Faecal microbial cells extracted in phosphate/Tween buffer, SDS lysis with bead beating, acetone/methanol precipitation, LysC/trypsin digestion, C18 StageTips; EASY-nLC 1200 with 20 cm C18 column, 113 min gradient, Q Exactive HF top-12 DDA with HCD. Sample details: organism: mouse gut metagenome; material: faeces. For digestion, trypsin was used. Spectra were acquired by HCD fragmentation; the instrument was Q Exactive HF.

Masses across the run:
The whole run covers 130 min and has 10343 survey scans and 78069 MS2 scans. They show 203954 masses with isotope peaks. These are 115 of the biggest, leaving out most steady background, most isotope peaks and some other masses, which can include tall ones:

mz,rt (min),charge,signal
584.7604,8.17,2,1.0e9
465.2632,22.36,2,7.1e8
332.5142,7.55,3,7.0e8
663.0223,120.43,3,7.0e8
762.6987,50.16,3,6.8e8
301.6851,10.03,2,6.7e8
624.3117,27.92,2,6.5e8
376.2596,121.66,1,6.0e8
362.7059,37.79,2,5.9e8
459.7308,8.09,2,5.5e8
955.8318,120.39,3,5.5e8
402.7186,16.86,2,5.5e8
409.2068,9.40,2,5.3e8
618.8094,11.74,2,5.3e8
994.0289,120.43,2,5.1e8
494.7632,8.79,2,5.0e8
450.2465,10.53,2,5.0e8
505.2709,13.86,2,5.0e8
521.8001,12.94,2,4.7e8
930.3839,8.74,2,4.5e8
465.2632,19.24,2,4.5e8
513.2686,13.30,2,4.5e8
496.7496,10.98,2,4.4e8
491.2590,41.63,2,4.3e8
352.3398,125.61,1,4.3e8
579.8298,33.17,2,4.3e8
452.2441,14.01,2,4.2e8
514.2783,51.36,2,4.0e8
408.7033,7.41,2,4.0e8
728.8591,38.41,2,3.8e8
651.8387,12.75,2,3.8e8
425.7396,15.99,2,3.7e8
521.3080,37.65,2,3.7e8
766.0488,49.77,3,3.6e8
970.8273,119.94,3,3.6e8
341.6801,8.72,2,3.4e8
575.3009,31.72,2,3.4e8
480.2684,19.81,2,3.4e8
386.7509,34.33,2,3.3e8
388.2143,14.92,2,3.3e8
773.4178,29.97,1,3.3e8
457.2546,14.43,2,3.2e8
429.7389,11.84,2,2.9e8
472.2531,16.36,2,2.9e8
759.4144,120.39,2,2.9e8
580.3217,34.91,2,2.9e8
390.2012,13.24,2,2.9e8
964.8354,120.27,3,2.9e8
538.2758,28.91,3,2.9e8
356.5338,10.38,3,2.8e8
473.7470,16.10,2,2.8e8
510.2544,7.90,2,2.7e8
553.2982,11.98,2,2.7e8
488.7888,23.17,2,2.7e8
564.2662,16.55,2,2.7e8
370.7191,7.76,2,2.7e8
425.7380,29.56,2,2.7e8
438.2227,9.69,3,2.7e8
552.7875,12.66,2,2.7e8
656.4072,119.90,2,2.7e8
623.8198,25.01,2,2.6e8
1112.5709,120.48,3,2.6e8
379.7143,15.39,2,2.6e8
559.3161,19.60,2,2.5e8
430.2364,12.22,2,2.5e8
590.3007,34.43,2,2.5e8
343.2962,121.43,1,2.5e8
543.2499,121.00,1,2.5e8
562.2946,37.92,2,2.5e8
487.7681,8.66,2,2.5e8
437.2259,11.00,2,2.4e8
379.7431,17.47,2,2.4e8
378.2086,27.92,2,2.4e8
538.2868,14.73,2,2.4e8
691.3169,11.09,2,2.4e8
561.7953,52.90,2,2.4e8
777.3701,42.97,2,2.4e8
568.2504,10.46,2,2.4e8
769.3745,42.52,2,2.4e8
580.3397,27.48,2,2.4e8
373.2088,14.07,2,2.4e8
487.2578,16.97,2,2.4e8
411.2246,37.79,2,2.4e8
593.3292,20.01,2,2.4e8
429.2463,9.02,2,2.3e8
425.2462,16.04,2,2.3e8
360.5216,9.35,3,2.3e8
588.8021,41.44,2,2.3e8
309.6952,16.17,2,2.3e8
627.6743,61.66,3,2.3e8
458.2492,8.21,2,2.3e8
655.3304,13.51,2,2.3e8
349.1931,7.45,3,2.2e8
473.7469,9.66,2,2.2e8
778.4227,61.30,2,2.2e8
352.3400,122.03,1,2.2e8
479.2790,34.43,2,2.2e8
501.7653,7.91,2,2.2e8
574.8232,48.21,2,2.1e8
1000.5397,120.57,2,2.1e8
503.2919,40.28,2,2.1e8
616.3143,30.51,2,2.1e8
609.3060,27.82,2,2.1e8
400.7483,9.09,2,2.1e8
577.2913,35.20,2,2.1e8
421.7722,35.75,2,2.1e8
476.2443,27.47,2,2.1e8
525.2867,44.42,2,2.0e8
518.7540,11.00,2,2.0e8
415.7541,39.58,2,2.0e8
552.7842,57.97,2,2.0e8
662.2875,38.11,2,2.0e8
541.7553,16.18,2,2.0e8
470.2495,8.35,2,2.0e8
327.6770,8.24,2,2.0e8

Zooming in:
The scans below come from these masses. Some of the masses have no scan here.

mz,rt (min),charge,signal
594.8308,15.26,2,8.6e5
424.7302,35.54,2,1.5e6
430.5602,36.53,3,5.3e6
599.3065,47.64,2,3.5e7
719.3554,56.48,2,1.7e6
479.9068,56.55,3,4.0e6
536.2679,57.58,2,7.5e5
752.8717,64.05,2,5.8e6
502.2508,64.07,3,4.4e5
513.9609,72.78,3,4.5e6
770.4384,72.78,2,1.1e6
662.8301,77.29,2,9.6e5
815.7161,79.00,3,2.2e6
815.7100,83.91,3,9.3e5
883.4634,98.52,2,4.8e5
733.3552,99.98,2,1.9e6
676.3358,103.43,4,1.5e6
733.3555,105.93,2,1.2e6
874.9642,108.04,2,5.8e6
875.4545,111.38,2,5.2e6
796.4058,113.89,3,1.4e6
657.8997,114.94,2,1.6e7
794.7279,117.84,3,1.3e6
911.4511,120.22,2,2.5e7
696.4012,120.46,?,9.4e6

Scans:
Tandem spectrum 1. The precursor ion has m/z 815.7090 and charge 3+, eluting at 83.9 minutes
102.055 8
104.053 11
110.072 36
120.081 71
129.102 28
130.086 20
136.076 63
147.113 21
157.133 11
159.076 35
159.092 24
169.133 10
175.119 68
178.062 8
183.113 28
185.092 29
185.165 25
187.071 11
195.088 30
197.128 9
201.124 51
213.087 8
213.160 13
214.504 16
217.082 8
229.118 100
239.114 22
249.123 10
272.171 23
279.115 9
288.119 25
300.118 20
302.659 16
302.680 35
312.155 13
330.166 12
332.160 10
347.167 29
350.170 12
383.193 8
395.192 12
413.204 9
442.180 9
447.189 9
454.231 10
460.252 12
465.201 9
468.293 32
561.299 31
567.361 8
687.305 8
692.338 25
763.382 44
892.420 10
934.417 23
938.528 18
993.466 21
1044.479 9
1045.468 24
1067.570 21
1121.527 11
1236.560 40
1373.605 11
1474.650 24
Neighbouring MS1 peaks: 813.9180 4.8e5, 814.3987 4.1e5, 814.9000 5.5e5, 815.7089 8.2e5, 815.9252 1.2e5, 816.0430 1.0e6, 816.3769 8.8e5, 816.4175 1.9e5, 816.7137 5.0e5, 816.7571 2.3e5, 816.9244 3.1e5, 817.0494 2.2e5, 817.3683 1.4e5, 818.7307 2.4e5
Shortlist: {"IDTTFMYVTHDQTEAMTLGDR": "near certain"}
Ions assigned: b2 = 229.118, immonium F = 120.081, y1 = 175.119, immonium Y = 136.076, a2 = 201.124, y7 = 763.382, y11 = 1236.560, immonium H = 110.072, y5 = 561.299, y3 = 347.167, y6 = 692.338, y13 = 1474.650, y16(2+) = 934.417, int(TH) = 239.114, y9 = 993.466, b3-H2O = 312.155, b3 = 330.166, int(TTF) = 350.170, y4 = 460.252, y12 = 1373.605, immonium M = 104.053, y10 = 1121.527, int(TTF-H2O) = 332.160, y8 = 892.420, int(TF) = 249.123, b4-H2O = 413.204, int(FMY) = 442.180, int(DTTF) = 465.201, int(FM) = 279.115, y12(2+) = 687.305, immonium E = 102.055, int(DT) = 217.082

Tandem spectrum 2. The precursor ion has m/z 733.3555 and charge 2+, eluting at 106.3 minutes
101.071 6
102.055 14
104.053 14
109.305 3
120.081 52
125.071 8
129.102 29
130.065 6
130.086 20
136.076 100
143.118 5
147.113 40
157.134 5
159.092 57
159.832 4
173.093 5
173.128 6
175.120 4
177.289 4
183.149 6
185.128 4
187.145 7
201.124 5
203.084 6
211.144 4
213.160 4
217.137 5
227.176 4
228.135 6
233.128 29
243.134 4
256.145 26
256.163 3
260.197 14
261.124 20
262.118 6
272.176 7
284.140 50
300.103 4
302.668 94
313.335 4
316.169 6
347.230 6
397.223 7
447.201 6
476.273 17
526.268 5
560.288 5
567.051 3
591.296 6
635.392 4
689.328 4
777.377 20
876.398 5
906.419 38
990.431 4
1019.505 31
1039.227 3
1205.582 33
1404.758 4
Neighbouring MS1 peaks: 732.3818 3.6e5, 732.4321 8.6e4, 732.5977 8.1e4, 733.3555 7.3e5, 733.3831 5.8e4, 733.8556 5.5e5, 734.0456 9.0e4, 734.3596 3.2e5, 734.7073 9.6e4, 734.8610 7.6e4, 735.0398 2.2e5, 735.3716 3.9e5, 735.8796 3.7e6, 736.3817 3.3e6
Shortlist: {"YPWLEWDESLK": "near certain"}
Ions assigned: immonium Y = 136.076, immonium W = 159.092, int(PW) = 284.140, y1 = 147.113, y7 = 906.419, y9 = 1205.582, y8 = 1019.505, a2 = 233.128, y1-H2O = 129.102, int(PW-CO) = 256.145, b2 = 261.124, y1-NH3 = 130.086, y6 = 777.377, y4 = 476.273, immonium E = 102.055, y2 = 260.197, int(PWL) = 397.223, b3 = 447.201, int(SL-CO) = 173.128, y3 = 347.230, y5 = 591.296, int(PWLE) = 526.268, int(SL) = 201.124, b4 = 560.288, b7 = 990.431, int(LE) = 243.134, b5 = 689.328

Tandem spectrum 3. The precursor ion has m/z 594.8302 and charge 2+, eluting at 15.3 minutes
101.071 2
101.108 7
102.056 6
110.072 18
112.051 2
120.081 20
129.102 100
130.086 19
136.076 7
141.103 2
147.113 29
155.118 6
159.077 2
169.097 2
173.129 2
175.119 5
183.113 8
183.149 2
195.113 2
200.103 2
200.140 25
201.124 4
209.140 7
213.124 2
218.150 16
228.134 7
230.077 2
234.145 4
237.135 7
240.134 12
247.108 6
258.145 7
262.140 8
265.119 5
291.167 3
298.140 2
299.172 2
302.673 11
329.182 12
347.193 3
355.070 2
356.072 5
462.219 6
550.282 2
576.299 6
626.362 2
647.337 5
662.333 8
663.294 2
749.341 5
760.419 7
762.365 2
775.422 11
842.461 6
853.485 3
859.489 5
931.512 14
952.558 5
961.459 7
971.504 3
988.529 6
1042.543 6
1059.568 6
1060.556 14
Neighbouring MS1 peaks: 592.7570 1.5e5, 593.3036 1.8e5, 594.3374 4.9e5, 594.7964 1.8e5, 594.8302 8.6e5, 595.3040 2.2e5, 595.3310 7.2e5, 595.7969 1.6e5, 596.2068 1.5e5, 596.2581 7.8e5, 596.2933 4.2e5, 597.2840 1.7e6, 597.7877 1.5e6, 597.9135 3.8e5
Shortlist: {"KEGVITVDEAK": "near certain"}
Ions assigned: y1-H2O = 129.102, y1 = 147.113, y2-H2O = 200.140, y1-NH3 = 130.086, y2 = 218.150, y10 = 1060.556, y9 = 931.512, b2-H2O = 240.134, y3-H2O = 329.182, y7 = 775.422, y6 = 662.333, a1 = 101.108, b2 = 258.145, b10 = 1042.543, y4 = 462.219, b8 = 842.461, immonium E = 102.056, y2-NH3 = 201.124, b9 = 971.504, y3 = 347.193, b3-NH3 = 298.140

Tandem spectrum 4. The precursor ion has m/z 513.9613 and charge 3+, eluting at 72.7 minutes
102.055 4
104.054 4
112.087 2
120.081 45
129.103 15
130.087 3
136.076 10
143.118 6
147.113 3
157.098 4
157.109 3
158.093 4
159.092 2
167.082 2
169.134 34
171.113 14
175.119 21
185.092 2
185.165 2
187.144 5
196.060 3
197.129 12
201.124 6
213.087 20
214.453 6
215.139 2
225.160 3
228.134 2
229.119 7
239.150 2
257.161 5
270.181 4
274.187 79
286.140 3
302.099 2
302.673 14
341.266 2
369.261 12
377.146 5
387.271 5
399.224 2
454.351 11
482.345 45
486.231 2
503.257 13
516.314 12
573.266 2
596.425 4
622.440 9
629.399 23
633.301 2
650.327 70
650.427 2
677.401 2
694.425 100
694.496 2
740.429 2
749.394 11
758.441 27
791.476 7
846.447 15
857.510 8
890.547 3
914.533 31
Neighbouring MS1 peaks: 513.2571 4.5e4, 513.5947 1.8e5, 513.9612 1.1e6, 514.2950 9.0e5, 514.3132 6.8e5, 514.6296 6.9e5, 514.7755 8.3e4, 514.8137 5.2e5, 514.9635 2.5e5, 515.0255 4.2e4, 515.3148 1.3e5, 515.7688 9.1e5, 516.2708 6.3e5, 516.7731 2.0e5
Shortlist: {"RVILPDPVFNDVR": "near certain"}
Ions assigned: b6 = 694.425, y2 = 274.187, y5 = 650.327, b4 = 482.345, b2-NH3(2+) = 120.081, int(PV-CO) = 169.134, y1 = 175.119, int(PD) = 213.087, y7 = 846.447, y4 = 503.257, int(PV) = 197.129, b3 = 369.261, a4 = 454.351, y6 = 749.394, b7 = 791.476, int(FND) = 377.146, y2-NH3 = 257.161, y1-NH3 = 158.093, b8 = 890.547, y1-H2O = 157.109, int(PD-CO) = 185.092, b2-NH3 = 239.150, b6-NH3 = 677.401, int(PVFND) = 573.266, y5-NH3 = 633.301, immonium R-NH3 = 112.087, y4-NH3 = 486.231, a3 = 341.266

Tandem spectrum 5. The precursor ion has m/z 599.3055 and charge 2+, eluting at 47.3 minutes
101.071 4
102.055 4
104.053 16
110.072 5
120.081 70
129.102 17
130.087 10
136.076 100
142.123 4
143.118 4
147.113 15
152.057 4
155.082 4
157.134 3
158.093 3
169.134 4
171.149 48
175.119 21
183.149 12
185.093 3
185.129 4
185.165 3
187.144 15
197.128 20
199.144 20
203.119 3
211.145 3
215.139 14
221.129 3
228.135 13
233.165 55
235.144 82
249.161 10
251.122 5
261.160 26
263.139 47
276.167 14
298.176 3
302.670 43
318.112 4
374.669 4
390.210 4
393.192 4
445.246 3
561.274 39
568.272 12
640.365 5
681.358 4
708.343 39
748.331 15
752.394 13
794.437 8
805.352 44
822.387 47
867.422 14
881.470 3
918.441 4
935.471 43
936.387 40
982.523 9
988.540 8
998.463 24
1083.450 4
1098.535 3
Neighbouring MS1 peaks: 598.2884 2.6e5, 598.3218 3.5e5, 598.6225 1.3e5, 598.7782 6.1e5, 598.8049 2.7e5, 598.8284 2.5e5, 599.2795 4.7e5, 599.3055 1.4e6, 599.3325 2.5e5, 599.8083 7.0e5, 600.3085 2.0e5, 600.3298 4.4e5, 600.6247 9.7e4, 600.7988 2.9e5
Shortlist: {"VYLNFGNGTGR": "near certain"}
Ions assigned: immonium Y = 136.076, a2 = 235.144, immonium F = 120.081, b2 = 263.139, y8 = 822.387, y8-NH3 = 805.352, y9 = 935.471, y6 = 561.274, y7 = 708.343, y1 = 175.119, int(LN) = 228.135, y4 = 390.210, y9-NH3 = 918.441, y1-NH3 = 158.093, y10 = 1098.535

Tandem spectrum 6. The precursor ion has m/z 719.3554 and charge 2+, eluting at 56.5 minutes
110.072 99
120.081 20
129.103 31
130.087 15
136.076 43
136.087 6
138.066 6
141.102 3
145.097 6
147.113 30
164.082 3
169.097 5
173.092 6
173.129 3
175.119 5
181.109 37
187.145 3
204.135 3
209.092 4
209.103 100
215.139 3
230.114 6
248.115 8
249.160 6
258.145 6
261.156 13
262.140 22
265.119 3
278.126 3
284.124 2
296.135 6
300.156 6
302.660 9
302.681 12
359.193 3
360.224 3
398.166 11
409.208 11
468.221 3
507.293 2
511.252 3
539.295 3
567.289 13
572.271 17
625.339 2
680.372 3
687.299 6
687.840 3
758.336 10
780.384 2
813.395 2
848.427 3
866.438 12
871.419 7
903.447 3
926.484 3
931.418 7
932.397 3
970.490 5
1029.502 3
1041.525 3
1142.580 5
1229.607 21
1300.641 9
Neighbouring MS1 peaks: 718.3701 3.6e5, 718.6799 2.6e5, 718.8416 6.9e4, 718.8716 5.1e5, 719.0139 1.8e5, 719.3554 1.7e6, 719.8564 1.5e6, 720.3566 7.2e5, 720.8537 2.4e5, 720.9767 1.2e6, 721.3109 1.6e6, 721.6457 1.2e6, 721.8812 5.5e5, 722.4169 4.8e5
Shortlist: {"HASTAVIADYFDK": "near certain"}
Ions assigned: b2 = 209.103, immonium H = 110.072, immonium Y = 136.076, a2 = 181.109, y1-H2O = 129.103, y1 = 147.113, y2 = 262.140, y11 = 1229.607, immonium F = 120.081, y4 = 572.271, y1-NH3 = 130.087, b6 = 567.289, b9 = 866.438, y3 = 409.208, y6 = 758.336, y12 = 1300.641, y7 = 871.419, int(TA) = 173.092, y5 = 687.299, b3 = 296.135, int(IAD) = 300.156, int(TA-CO) = 145.097, y8 = 970.490, y10 = 1142.580, b7 = 680.372, b10 = 1029.502, int(STAV) = 359.193, a6 = 539.295, b5 = 468.221, y9 = 1041.525, b9-H2O = 848.427, b3-H2O = 278.126

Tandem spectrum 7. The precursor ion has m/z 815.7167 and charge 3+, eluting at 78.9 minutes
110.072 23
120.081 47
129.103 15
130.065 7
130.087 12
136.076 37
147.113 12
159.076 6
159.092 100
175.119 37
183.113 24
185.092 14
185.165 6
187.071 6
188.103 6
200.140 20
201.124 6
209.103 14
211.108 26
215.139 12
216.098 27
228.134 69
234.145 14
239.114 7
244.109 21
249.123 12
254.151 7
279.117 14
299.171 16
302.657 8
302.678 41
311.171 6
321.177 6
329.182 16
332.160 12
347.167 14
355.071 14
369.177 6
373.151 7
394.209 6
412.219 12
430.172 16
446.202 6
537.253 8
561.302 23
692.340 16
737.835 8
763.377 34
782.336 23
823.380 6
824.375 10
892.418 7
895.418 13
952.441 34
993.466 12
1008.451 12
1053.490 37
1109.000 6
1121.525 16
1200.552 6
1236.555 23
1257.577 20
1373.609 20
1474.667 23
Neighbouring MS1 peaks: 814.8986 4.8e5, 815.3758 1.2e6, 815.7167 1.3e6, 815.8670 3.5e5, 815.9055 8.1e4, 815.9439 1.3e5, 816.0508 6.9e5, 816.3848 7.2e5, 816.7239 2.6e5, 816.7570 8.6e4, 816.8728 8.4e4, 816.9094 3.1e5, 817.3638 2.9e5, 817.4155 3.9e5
The same precursor as scan 1, but 5 min earlier. Recurring here: scan 1's y6, y7, y8, y9, y10, y11, y12 and y13.
Shortlist: {"IDTTFMYVTHDQTEAMTLGDR": "very likely"}
Ions assigned: immonium F = 120.081, y1 = 175.119, immonium Y = 136.076, y7 = 763.377, b2-H2O = 211.108, y5 = 561.302, immonium H = 110.072, y11 = 1236.555, y13 = 1474.667, y12 = 1373.609, y10 = 1121.525, y6 = 692.340, y3 = 347.167, y9 = 993.466, y13(2+) = 737.835, y8 = 892.418, a2 = 201.124, y19(2+) = 1109.000

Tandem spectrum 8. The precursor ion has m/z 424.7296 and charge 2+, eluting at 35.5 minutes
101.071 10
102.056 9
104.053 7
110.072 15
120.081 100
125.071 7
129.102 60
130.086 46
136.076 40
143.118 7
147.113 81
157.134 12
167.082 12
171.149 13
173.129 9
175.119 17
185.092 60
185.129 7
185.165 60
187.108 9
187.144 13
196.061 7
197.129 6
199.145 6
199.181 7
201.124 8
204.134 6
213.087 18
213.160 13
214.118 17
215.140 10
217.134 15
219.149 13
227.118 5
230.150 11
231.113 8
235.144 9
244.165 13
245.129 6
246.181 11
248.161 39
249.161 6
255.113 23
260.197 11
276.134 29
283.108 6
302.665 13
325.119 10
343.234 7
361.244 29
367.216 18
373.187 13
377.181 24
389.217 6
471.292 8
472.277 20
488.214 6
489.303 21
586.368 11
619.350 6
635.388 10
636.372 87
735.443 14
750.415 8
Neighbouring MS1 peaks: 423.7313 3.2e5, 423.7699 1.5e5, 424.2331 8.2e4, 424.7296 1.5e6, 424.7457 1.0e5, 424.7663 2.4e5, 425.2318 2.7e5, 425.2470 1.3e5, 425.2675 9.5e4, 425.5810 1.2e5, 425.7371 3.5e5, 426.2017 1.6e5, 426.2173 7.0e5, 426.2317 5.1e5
Shortlist: {"DPFQITK": "near certain"}
Ions assigned: immonium F = 120.081, y5 = 636.372, y1 = 147.113, y1-H2O = 129.102, a2 = 185.092, y1-NH3 = 130.086, y2 = 248.161, int(FQ) = 276.134, y3 = 361.244, y4 = 489.303, y4-NH3 = 472.277, b2 = 213.087, y6(2+) = 367.216, int(PF-CO) = 217.134, int(PFQ) = 373.187, int(IT-CO) = 187.144, y2-H2O = 230.150, immonium Q = 101.071, int(IT) = 215.140, y4-H2O = 471.292, y3-H2O = 343.234, int(IT-H2O) = 197.129, b4 = 488.214, int(FQI) = 389.217, int(PF) = 245.129, y5-NH3 = 619.350

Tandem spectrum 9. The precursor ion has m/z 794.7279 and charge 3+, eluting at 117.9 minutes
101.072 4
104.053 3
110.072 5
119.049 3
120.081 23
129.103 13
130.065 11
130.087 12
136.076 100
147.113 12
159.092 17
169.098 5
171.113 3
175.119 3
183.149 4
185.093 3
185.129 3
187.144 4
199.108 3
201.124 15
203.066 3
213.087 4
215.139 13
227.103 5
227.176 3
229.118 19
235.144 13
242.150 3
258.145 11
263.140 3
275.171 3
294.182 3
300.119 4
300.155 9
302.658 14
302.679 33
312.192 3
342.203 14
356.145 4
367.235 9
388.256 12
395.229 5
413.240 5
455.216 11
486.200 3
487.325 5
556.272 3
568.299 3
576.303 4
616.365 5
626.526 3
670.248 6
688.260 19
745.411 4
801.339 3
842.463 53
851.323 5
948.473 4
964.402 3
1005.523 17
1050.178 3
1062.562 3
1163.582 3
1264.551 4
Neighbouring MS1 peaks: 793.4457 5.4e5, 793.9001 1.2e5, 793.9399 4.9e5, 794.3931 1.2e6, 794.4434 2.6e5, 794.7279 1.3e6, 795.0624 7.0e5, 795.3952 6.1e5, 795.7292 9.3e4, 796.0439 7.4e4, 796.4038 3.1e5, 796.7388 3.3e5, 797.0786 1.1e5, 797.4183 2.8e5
Shortlist: {"ELGLYPDSWSDIYPEEVIQK via the M+1 peak": "near certain"}
Ions assigned: immonium Y = 136.076, y7 = 842.463, int(PDSWSD) = 688.260, int(DI) = 229.118, y8 = 1005.523, immonium W = 159.092, int(DI-CO) = 201.124, int(EVI) = 342.203, y1-H2O = 129.103, a2 = 215.139, y3 = 388.256, y1-NH3 = 130.087, y1 = 147.113, int(PEEV) = 455.216, y2-NH3 = 258.145, b3 = 300.155, b4 = 413.240, int(PE) = 227.103, y5 = 616.365, y4 = 487.325, b4-H2O = 395.229, b5 = 576.303, int(PEE) = 356.145, int(PDS) = 300.119, y6 = 745.411, int(PD) = 213.087, immonium Q = 101.072, int(PD-CO) = 185.093, int(PDSW) = 486.200, int(LG) = 171.113, y2 = 275.171, int(PE-CO) = 199.108, int(PEEVI) = 568.299, int(IQ) = 242.150, int(DS) = 203.066

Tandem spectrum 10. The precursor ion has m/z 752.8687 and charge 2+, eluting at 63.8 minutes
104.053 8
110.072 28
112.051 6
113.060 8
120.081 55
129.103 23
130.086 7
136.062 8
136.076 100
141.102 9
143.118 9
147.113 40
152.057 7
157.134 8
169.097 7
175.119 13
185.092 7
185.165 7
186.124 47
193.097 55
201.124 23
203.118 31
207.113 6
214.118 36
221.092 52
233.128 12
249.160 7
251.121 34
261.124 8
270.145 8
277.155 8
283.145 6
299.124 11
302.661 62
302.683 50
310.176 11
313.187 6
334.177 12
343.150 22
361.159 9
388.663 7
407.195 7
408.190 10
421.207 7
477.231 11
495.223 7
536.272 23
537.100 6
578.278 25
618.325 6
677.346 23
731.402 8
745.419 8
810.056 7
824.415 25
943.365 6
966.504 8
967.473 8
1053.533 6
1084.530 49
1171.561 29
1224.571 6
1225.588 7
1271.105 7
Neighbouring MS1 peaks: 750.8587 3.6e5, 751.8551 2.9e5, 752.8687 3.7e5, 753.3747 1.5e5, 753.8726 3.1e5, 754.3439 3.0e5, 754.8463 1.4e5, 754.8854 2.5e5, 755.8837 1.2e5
Shortlist: {"GYISPYFVTNTDK": "near certain"}
Ions assigned: immonium Y = 136.076, a2 = 193.097, immonium F = 120.081, b2 = 221.092, y9 = 1084.530, y1 = 147.113, y10 = 1171.561, y7 = 824.415, y5 = 578.278, y6 = 677.346, int(IS) = 201.124, y1-H2O = 129.103, b3 = 334.177, int(PY-CO) = 233.128, y4 = 477.231, int(PYF) = 408.190, int(PY) = 261.124, int(YI) = 277.155, int(SPYF) = 495.223, y1-NH3 = 130.086, b4 = 421.207, int(SP) = 185.092, int(YI-CO) = 249.160, b11-H2O = 1225.588

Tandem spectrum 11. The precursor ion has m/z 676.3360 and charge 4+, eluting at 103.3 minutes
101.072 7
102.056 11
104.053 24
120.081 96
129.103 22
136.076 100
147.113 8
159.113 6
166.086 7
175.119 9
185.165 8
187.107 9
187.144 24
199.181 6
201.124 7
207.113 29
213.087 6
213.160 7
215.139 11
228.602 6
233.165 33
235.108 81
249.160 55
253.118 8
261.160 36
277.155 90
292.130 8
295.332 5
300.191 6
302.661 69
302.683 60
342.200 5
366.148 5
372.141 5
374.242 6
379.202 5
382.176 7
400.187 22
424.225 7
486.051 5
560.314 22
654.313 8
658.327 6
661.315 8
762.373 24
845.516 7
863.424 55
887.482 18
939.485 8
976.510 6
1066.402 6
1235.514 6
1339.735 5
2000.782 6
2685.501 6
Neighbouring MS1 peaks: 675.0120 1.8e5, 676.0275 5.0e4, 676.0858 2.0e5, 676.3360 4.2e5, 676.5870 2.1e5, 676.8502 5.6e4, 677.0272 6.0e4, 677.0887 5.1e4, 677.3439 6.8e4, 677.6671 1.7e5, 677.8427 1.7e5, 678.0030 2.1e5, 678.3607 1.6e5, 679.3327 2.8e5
Shortlist: {"FLLYTNENPDNYQLITSDASNIR via the M+1 peak": "likely"}
Ions assigned: immonium Y = 136.076, immonium F = 120.081, y8 = 863.424, b2 = 261.160, a2 = 233.165, y7 = 762.373, y5 = 560.314, immonium E = 102.056, y1 = 175.119, immonium Q = 101.072, y9 = 976.510, b3 = 374.242

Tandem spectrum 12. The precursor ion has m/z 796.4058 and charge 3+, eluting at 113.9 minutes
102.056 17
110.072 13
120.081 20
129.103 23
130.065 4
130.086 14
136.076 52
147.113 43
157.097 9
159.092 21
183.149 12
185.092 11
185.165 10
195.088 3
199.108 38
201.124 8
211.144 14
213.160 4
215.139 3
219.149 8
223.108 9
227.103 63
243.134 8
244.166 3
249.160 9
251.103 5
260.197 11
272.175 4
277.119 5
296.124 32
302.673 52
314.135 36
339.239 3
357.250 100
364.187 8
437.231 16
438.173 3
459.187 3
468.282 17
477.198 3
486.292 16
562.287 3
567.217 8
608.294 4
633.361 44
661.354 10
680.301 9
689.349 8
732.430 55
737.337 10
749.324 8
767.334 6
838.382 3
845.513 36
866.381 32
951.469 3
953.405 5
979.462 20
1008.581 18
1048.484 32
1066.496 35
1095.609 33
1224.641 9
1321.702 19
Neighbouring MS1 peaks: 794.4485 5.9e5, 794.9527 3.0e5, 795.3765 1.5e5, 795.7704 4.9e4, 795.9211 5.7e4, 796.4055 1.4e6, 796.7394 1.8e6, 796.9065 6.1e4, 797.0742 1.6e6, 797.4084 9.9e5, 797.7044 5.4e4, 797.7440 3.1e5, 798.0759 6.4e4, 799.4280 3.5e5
Shortlist: {"WLHGNEELSPESYLVFEPLK": "near certain"}
Ions assigned: y3 = 357.250, int(PE) = 227.103, y6 = 732.430, immonium Y = 136.076, y5 = 633.361, y1 = 147.113, int(PE-CO) = 199.108, int(SPE) = 314.135, y7 = 845.513, b9 = 1066.496, y9 = 1095.609, b9-H2O = 1048.484, b7 = 866.381, int(SPE-H2O) = 296.124, y1-H2O = 129.103, immonium W = 159.092, immonium F = 120.081, b8 = 979.462, y11 = 1321.702, y8 = 1008.581, immonium E = 102.056, y4-H2O = 468.282, b3 = 437.231, y4 = 486.292, y1-NH3 = 130.086, int(PL) = 211.144, immonium H = 110.072, int(PL-CO) = 183.149, int(SP) = 185.092, y2 = 260.197, int(LV-CO) = 185.165, b6 = 737.337, y11(2+) = 661.354, int(SP-CO) = 157.097, y10 = 1224.641, int(SY-CO) = 223.108, int(PESYLV) = 689.349, int(LS) = 201.124, int(EL) = 243.134, int(SYL) = 364.187, int(SY) = 251.103, int(FE) = 277.119, a2 = 272.175, b5 = 608.294, int(LV) = 213.160, a8 = 951.469, a7 = 838.382, int(HG) = 195.088, y3-H2O = 339.239, int(HGNE) = 438.173, int(EL-CO) = 215.139, int(PESY) = 477.198

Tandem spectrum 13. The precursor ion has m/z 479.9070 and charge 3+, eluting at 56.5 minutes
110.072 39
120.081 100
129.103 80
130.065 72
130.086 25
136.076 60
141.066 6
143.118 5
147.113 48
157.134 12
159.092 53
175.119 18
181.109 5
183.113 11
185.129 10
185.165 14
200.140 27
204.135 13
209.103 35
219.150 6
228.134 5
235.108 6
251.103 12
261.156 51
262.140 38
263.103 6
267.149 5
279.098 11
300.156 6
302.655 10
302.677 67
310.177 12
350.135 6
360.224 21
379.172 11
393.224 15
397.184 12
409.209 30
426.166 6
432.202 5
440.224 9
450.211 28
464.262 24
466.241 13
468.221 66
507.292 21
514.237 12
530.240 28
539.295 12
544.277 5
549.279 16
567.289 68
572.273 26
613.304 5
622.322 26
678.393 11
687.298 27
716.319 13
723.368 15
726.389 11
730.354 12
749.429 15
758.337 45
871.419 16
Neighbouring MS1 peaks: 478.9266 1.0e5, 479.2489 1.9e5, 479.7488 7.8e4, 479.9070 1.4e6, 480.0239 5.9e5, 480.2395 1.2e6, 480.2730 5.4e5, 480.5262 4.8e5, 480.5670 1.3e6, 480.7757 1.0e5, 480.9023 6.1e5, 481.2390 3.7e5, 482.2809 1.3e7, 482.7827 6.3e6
The same neutral mass as scan 6, at another charge and at about the same time. Shared peaks include scan 6's b6, y1, y2, y3, y4, y5, y6 and y7.
Shortlist: {"HASTAVIADYFDK": "near certain"}
Ions assigned: immonium F = 120.081, y1-H2O = 129.103, b6 = 567.289, b5 = 468.221, immonium Y = 136.076, y1 = 147.113, y6 = 758.337, immonium H = 110.072, y2 = 262.140, b2 = 209.103, y3 = 409.209, b5-H2O = 450.211, y5 = 687.298, y4 = 572.273, y1-NH3 = 130.086, y7 = 871.419, b6-H2O = 549.279, b4 = 397.184, int(DY-CO) = 251.103, a6 = 539.295, int(IA-CO) = 157.134, int(DY) = 279.098, b4-H2O = 379.172, int(IA) = 185.129, a5 = 440.224, int(IAD) = 300.156, int(DYF) = 426.166, int(FD-CO) = 235.108, int(FD) = 263.103, int(ADY) = 350.135, a2 = 181.109

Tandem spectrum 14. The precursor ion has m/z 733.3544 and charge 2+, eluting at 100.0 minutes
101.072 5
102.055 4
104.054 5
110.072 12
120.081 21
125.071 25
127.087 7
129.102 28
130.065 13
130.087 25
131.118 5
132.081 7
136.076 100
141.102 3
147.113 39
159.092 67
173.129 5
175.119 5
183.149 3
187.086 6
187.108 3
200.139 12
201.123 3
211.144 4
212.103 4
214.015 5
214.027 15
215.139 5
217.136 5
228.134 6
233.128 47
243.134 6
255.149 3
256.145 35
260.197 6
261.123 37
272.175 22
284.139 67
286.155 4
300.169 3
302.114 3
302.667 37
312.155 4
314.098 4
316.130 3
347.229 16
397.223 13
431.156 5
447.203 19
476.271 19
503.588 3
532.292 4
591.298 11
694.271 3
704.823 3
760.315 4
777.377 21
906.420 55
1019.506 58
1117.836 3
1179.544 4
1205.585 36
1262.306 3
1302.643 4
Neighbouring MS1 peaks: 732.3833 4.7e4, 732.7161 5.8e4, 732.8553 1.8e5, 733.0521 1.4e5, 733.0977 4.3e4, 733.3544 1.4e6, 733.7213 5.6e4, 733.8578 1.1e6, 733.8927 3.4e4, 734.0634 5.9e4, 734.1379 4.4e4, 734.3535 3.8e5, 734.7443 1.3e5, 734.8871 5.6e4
Same precursor as scan 2, but 6 min earlier. The peaks in common include scan 2's y2, y3, y4, y5, y6, y7, y8 and y9.
Shortlist: {"YPWLEWDESLK": "near certain"}
Ions assigned: immonium Y = 136.076, int(PW) = 284.139, immonium W = 159.092, y8 = 1019.506, y7 = 906.420, a2 = 233.128, y1 = 147.113, b2 = 261.123, y9 = 1205.585, int(PW-CO) = 256.145, y1-H2O = 129.102, y1-NH3 = 130.087, int(WL-CO) = 272.175, y6 = 777.377, y4 = 476.271, b3 = 447.203, y3 = 347.229, int(PWL) = 397.223, y5 = 591.298, int(LE) = 243.134, y2 = 260.197, int(EWD) = 431.156, int(SL-CO) = 173.129, int(LE-CO) = 215.139, immonium E = 102.055, y10 = 1302.643, int(WD) = 302.114, int(WL) = 300.169, int(SL) = 201.123, int(EW) = 316.130

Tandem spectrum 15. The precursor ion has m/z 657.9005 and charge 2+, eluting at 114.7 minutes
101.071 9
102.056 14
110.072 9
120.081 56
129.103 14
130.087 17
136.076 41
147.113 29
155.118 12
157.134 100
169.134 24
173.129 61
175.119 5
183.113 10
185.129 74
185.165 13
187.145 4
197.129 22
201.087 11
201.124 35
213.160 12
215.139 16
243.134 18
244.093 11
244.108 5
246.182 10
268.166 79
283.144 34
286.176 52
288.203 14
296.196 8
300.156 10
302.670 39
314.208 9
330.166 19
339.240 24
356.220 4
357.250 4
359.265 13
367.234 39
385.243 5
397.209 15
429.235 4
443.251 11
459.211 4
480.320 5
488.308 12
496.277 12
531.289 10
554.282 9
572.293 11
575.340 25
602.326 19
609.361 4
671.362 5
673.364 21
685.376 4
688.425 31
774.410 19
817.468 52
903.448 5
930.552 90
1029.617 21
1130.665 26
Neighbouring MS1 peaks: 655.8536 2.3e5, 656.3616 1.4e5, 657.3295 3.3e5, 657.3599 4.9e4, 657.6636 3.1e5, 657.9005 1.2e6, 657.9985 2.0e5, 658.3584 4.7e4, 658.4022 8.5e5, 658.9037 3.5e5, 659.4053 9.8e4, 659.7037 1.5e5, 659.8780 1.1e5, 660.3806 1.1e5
Shortlist: {"ALTVLELSELVK": "near certain"}
Ions assigned: a2 = 157.134, y8 = 930.552, b3-H2O = 268.166, b2 = 185.129, int(TV-CO) = 173.129, y7 = 817.468, b3 = 286.176, b4-H2O = 367.234, int(TV) = 201.124, y6 = 688.425, y1 = 147.113, y10 = 1130.665, y5 = 575.340, int(LT-H2O) = 197.129, y9 = 1029.617, int(ELS) = 330.166, int(LE) = 243.134, y1-NH3 = 130.087, int(LT) = 215.139, immonium E = 102.056, y1-H2O = 129.103, y3 = 359.265, int(VL-CO) = 185.165, y4 = 488.308, int(VL) = 213.160, int(TVLE) = 443.251, int(TV-H2O) = 183.113, y2 = 246.182, int(LTV) = 314.208, int(LTV-H2O) = 296.196, b4 = 385.243, b5-H2O = 480.320, int(LEL) = 356.220, b6-H2O = 609.361, int(SELV) = 429.235, int(ELSE) = 459.211, int(LT-CO) = 187.145, a4 = 357.250

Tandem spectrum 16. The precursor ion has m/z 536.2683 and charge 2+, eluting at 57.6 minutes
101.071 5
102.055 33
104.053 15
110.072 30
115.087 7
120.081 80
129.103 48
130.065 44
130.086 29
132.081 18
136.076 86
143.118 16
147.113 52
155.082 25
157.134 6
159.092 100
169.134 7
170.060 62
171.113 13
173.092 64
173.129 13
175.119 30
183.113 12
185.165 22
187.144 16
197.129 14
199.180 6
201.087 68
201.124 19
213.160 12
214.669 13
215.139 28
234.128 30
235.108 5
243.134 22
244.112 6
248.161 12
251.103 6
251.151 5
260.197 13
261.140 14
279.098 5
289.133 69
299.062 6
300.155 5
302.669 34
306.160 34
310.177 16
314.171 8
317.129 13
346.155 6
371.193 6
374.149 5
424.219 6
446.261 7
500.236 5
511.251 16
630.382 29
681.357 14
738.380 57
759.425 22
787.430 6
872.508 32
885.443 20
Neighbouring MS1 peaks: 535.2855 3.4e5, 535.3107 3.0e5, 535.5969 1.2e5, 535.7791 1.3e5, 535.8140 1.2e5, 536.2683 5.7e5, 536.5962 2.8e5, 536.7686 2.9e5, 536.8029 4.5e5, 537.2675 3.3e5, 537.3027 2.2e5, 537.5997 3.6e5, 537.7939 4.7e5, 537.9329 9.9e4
Shortlist: {"WFGGISNYK": "near certain"}
Ions assigned: immonium W = 159.092, immonium Y = 136.076, immonium F = 120.081, y7 = 738.380, y1 = 147.113, y1-H2O = 129.103, a2 = 306.160, y1-NH3 = 130.086, y8 = 885.443, y4 = 511.251, y2 = 310.177, y6 = 681.357, y3 = 424.219

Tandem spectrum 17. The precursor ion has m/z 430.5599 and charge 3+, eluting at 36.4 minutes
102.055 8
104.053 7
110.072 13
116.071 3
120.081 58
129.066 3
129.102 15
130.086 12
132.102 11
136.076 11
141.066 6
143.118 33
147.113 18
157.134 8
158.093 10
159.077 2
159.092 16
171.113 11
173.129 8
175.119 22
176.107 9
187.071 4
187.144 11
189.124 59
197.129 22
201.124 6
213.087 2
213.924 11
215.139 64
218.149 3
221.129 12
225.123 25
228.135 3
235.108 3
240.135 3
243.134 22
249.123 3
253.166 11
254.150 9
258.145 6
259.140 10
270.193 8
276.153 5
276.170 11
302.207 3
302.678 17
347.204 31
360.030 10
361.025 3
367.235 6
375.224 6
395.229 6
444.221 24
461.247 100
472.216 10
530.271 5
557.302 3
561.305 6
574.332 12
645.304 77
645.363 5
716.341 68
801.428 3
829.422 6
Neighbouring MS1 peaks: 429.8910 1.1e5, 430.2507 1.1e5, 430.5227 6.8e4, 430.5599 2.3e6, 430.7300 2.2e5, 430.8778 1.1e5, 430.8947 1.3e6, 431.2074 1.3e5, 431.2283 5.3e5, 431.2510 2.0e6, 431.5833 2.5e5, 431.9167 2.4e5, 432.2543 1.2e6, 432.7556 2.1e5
Shortlist: {"LRMEDALNATR": "near certain"}
Ions assigned: y4 = 461.247, b5 = 645.304, b6 = 716.341, y3 = 347.204, y4-NH3 = 444.221, y1 = 175.119, y5 = 574.332, y2 = 276.170, b2-NH3 = 253.166, y1-NH3 = 158.093, y2-NH3 = 259.140, immonium E = 102.055, b2 = 270.193, immonium M = 104.053, b7 = 829.422, b4 = 530.271, y6 = 645.363, int(DA) = 187.071, a7 = 801.428, int(LN) = 228.135, y5-NH3 = 557.302, int(DA-CO) = 159.077

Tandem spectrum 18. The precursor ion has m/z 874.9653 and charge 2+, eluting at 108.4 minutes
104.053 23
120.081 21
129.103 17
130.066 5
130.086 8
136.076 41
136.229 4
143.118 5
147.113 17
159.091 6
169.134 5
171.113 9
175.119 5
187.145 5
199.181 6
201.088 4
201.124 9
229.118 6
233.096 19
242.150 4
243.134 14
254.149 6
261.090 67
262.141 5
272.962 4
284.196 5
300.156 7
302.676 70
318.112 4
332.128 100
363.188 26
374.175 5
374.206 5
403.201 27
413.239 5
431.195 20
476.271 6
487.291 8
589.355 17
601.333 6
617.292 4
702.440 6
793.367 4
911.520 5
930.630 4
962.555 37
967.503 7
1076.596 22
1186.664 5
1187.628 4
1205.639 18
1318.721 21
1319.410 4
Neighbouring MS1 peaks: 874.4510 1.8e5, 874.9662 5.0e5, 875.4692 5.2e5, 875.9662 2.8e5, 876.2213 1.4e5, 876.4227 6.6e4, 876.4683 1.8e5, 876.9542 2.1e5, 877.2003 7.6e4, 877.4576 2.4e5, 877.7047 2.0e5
Shortlist: {"MEAVLENPYILLTDK": "near certain"}
Ions assigned: b3 = 332.128, b2 = 261.090, immonium Y = 136.076, y8 = 962.555, a4 = 403.201, y3 = 363.188, immonium M = 104.053, y9 = 1076.596, y11 = 1318.721, b4 = 431.195, a2 = 233.096, y10 = 1205.639, y5 = 589.355, y1-H2O = 129.103, y1 = 147.113, int(LE) = 243.134, int(AV) = 171.113, int(PYIL) = 487.291, y1-NH3 = 130.086, int(EAV) = 300.156, y4 = 476.271, y6 = 702.440, int(PYI) = 374.206, int(EAVL) = 413.239, y2 = 262.141, int(AVL) = 284.196, int(AV-CO) = 143.118, int(EA) = 201.088, y10-H2O = 1187.628

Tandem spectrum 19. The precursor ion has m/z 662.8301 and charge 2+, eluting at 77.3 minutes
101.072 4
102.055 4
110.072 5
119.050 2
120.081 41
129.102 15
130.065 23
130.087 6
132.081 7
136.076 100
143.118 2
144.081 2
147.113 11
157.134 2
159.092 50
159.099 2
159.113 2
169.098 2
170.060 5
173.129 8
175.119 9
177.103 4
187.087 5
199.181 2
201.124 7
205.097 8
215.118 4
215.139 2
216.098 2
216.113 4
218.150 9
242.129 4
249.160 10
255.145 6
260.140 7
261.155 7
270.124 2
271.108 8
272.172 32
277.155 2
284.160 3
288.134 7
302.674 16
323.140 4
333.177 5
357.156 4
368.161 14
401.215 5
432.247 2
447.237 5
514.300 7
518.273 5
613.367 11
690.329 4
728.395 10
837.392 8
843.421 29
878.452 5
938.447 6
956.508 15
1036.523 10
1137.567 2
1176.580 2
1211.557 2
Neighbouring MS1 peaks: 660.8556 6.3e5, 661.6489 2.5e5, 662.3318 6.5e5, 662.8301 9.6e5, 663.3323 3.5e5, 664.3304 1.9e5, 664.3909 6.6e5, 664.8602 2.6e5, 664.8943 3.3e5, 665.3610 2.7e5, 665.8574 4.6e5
Shortlist: {"WTSAFNVAWNK via the M+1 peak": "near certain"}
Ions assigned: immonium W = 159.092, immonium F = 120.081, y1-H2O = 129.102, y1 = 147.113, y9 = 1036.523, a2 = 260.140, b2 = 288.134, y2 = 261.155, y1-NH3 = 130.087, y3 = 447.237, y7 = 878.452, y4 = 518.273, b3-H2O = 357.156, y10 = 1137.567, b2-H2O = 270.124

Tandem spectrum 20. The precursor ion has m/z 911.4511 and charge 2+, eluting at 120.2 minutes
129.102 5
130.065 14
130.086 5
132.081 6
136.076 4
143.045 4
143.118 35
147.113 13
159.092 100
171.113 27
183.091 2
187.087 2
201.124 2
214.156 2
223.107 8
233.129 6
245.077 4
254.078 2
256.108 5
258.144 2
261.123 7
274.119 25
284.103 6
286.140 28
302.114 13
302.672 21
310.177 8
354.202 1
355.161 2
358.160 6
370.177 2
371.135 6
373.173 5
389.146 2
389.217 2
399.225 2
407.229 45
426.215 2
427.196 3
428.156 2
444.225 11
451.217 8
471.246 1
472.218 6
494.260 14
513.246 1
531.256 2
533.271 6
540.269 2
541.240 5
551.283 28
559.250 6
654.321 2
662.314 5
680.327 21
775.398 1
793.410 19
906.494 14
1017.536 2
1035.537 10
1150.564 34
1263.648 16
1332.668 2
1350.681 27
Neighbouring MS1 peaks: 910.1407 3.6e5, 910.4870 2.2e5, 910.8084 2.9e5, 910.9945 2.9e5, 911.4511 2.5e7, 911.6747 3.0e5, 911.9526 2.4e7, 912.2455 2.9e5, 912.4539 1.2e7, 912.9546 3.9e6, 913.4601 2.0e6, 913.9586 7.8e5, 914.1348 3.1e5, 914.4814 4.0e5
Shortlist: {"GLDWSIDELLEGSPYK": "near certain"}
Ions assigned: immonium W = 159.092, y3 = 407.229, a2 = 143.118, y10 = 1150.564, y5 = 551.283, b3 = 286.140, y12 = 1350.681, b2 = 171.113, int(WS) = 274.119, y6 = 680.327, y7 = 793.410, y11 = 1263.648, y4 = 494.260, y8 = 906.494, int(DW) = 302.114, y1 = 147.113, a4 = 444.225, y9 = 1035.537, y2 = 310.177, int(PY) = 261.123, int(IDE) = 358.160, int(PY-CO) = 233.129, int(DWS-H2O) = 371.135, b5 = 559.250, b4 = 472.218, y5-H2O = 533.271, y1-H2O = 129.102, y1-NH3 = 130.086, int(WS-H2O) = 256.108, y6-H2O = 662.314, b5-H2O = 541.240, int(DE) = 245.077, immonium Y = 136.076, int(DWS) = 389.146, a5 = 531.256, y3-H2O = 389.217, y12-H2O = 1332.668, int(SI) = 201.124, b6-H2O = 654.321, a3 = 258.144, y7-H2O = 775.398, int(IDEL) = 471.246

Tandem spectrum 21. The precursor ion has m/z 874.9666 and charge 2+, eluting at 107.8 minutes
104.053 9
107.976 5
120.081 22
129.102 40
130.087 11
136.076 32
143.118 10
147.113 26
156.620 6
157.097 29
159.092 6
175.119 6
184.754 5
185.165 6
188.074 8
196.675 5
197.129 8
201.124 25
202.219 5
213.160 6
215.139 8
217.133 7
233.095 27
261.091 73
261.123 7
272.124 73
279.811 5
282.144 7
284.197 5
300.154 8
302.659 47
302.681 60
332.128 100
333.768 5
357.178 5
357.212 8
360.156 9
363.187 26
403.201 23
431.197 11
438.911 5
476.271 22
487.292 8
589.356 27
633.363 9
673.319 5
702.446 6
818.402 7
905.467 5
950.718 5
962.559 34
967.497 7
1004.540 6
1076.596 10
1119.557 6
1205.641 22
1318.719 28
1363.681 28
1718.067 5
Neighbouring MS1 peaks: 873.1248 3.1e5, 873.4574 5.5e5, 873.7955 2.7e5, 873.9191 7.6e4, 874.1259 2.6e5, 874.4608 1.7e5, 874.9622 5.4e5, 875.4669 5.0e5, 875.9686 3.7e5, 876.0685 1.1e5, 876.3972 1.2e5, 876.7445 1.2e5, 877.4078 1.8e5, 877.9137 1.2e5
The same precursor as scan 18. Shared peaks include that scan's y3, y4, y5, y6, y8, y9, y10 and y11.
Shortlist: {"MEAVLENPYILLTDK": "near certain"}
Ions assigned: b3 = 332.128, b2 = 261.091, y1-H2O = 129.102, y8 = 962.559, immonium Y = 136.076, y11 = 1318.719, a2 = 233.095, y5 = 589.356, y1 = 147.113, y3 = 363.187, a4 = 403.201, y10 = 1205.641, y4 = 476.271, y1-NH3 = 130.087, b4 = 431.197, y9 = 1076.596, immonium M = 104.053, int(EAV) = 300.154, int(PYIL) = 487.292, int(LT) = 215.139, int(LT-H2O) = 197.129, int(PY) = 261.123, int(EAV-H2O) = 282.144, int(VL) = 213.160, y6 = 702.446, int(VL-CO) = 185.165, b6 = 673.319, int(AVL) = 284.197, int(LEN) = 357.178

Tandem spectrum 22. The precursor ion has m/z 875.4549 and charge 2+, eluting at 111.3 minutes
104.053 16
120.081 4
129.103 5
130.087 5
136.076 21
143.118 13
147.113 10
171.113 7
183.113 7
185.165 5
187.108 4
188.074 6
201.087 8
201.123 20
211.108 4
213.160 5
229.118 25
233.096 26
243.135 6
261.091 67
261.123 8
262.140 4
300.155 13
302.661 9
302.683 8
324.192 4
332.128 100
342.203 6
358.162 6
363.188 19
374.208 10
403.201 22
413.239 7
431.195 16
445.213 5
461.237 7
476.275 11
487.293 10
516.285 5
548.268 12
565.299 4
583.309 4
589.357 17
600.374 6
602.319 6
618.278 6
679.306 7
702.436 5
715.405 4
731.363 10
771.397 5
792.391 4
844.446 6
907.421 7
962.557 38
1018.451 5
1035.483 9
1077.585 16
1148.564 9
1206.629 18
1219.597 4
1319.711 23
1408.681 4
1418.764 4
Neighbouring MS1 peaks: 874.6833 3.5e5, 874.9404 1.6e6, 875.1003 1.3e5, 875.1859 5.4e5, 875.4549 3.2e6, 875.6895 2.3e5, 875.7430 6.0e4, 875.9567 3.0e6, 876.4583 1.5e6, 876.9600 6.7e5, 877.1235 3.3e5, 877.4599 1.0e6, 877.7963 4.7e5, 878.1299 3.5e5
Against scan 21, the neutral mass is about 0.98 Da heavier. Recurring here: scan 21's b3, b4, y1, y3, y4, y5, y6 and y8. Shifted by that mass: that scan's y9 to 1077.585, y10 to 1206.629, y11 to 1319.711.
Shortlist: {"MEAVLEN[Deamidated]PYILLTDK": "near certain"}
Ions assigned: b3 = 332.128, b2 = 261.091, y8 = 962.557, a2 = 233.096, y11 = 1319.711, a4 = 403.201, immonium Y = 136.076, y3 = 363.188, y10 = 1206.629, y5 = 589.357, b4 = 431.195, y9 = 1077.585, immonium M = 104.053, int(EAV) = 300.155, int(AV-CO) = 143.118, y4 = 476.275, y1 = 147.113, int(PYI) = 374.208, int(PYIL) = 487.293, int(EA) = 201.087, int(PY) = 261.123, int(EAVL) = 413.239, int(AV) = 171.113, int(PYILL) = 600.374, int(LE) = 243.135, int(VLE) = 342.203, int(LEN[Deamidated]) = 358.162, y1-H2O = 129.103, y6 = 702.436, int(VL-CO) = 185.165, int(VL) = 213.160, y1-NH3 = 130.087, y2 = 262.140, int(VLE-H2O) = 324.192

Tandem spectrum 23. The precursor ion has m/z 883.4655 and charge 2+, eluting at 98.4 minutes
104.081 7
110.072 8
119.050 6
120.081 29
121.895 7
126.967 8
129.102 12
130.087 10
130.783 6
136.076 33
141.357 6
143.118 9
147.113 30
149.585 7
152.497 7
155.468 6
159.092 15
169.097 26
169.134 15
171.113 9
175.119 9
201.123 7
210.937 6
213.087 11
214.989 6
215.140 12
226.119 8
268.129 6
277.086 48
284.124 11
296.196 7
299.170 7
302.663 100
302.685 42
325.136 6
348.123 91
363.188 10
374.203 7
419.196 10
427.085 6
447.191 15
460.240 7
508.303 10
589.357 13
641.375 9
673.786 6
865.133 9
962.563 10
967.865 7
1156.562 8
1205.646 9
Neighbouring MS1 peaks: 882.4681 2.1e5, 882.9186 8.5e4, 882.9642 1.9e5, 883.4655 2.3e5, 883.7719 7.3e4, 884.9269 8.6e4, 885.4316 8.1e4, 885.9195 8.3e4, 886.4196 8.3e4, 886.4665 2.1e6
Shortlist: {"M[Oxidation]EAVLENPYILLTDK via the M+1 peak": "near certain"}
Ions assigned: b3 = 348.123, b2 = 277.086, immonium Y = 136.076, y1 = 147.113, b4 = 447.191, y5 = 589.357, y1-H2O = 129.102, b3-CH4SO = 284.124, b2-CH4SO = 213.087, y8 = 962.563, y3 = 363.188, a4 = 419.196, y1-NH3 = 130.087, y10 = 1205.646

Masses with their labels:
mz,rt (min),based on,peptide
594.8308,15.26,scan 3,KEGVITVDEAK
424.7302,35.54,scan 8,DPFQITK
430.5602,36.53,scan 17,LRMEDALNATR
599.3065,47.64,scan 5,VYLNFGNGTGR
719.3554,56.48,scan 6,HASTAVIADYFDK
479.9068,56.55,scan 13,HASTAVIADYFDK
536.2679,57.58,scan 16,WFGGISNYK
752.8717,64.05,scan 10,GYISPYFVTNTDK
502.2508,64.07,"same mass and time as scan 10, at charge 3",GYISPYFVTNTDK
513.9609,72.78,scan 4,RVILPDPVFNDVR
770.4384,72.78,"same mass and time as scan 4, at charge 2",RVILPDPVFNDVR
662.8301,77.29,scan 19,WTSAFNVAWNK via the M+1 peak
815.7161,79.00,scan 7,IDTTFMYVTHDQTEAMTLGDR
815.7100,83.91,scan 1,IDTTFMYVTHDQTEAMTLGDR
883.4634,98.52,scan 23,M[Oxidation]EAVLENPYILLTDK via the M+1 peak
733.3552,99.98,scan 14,YPWLEWDESLK
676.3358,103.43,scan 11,FLLYTNENPDNYQLITSDASNIR via the M+1 peak (uncertain)
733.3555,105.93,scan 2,YPWLEWDESLK
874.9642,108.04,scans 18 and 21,MEAVLENPYILLTDK
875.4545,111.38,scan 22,MEAVLEN[Deamidated]PYILLTDK
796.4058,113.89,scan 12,WLHGNEELSPESYLVFEPLK
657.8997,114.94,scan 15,ALTVLELSELVK
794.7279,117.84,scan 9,ELGLYPDSWSDIYPEEVIQK via the M+1 peak
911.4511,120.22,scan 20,GLDWSIDELLEGSPYK
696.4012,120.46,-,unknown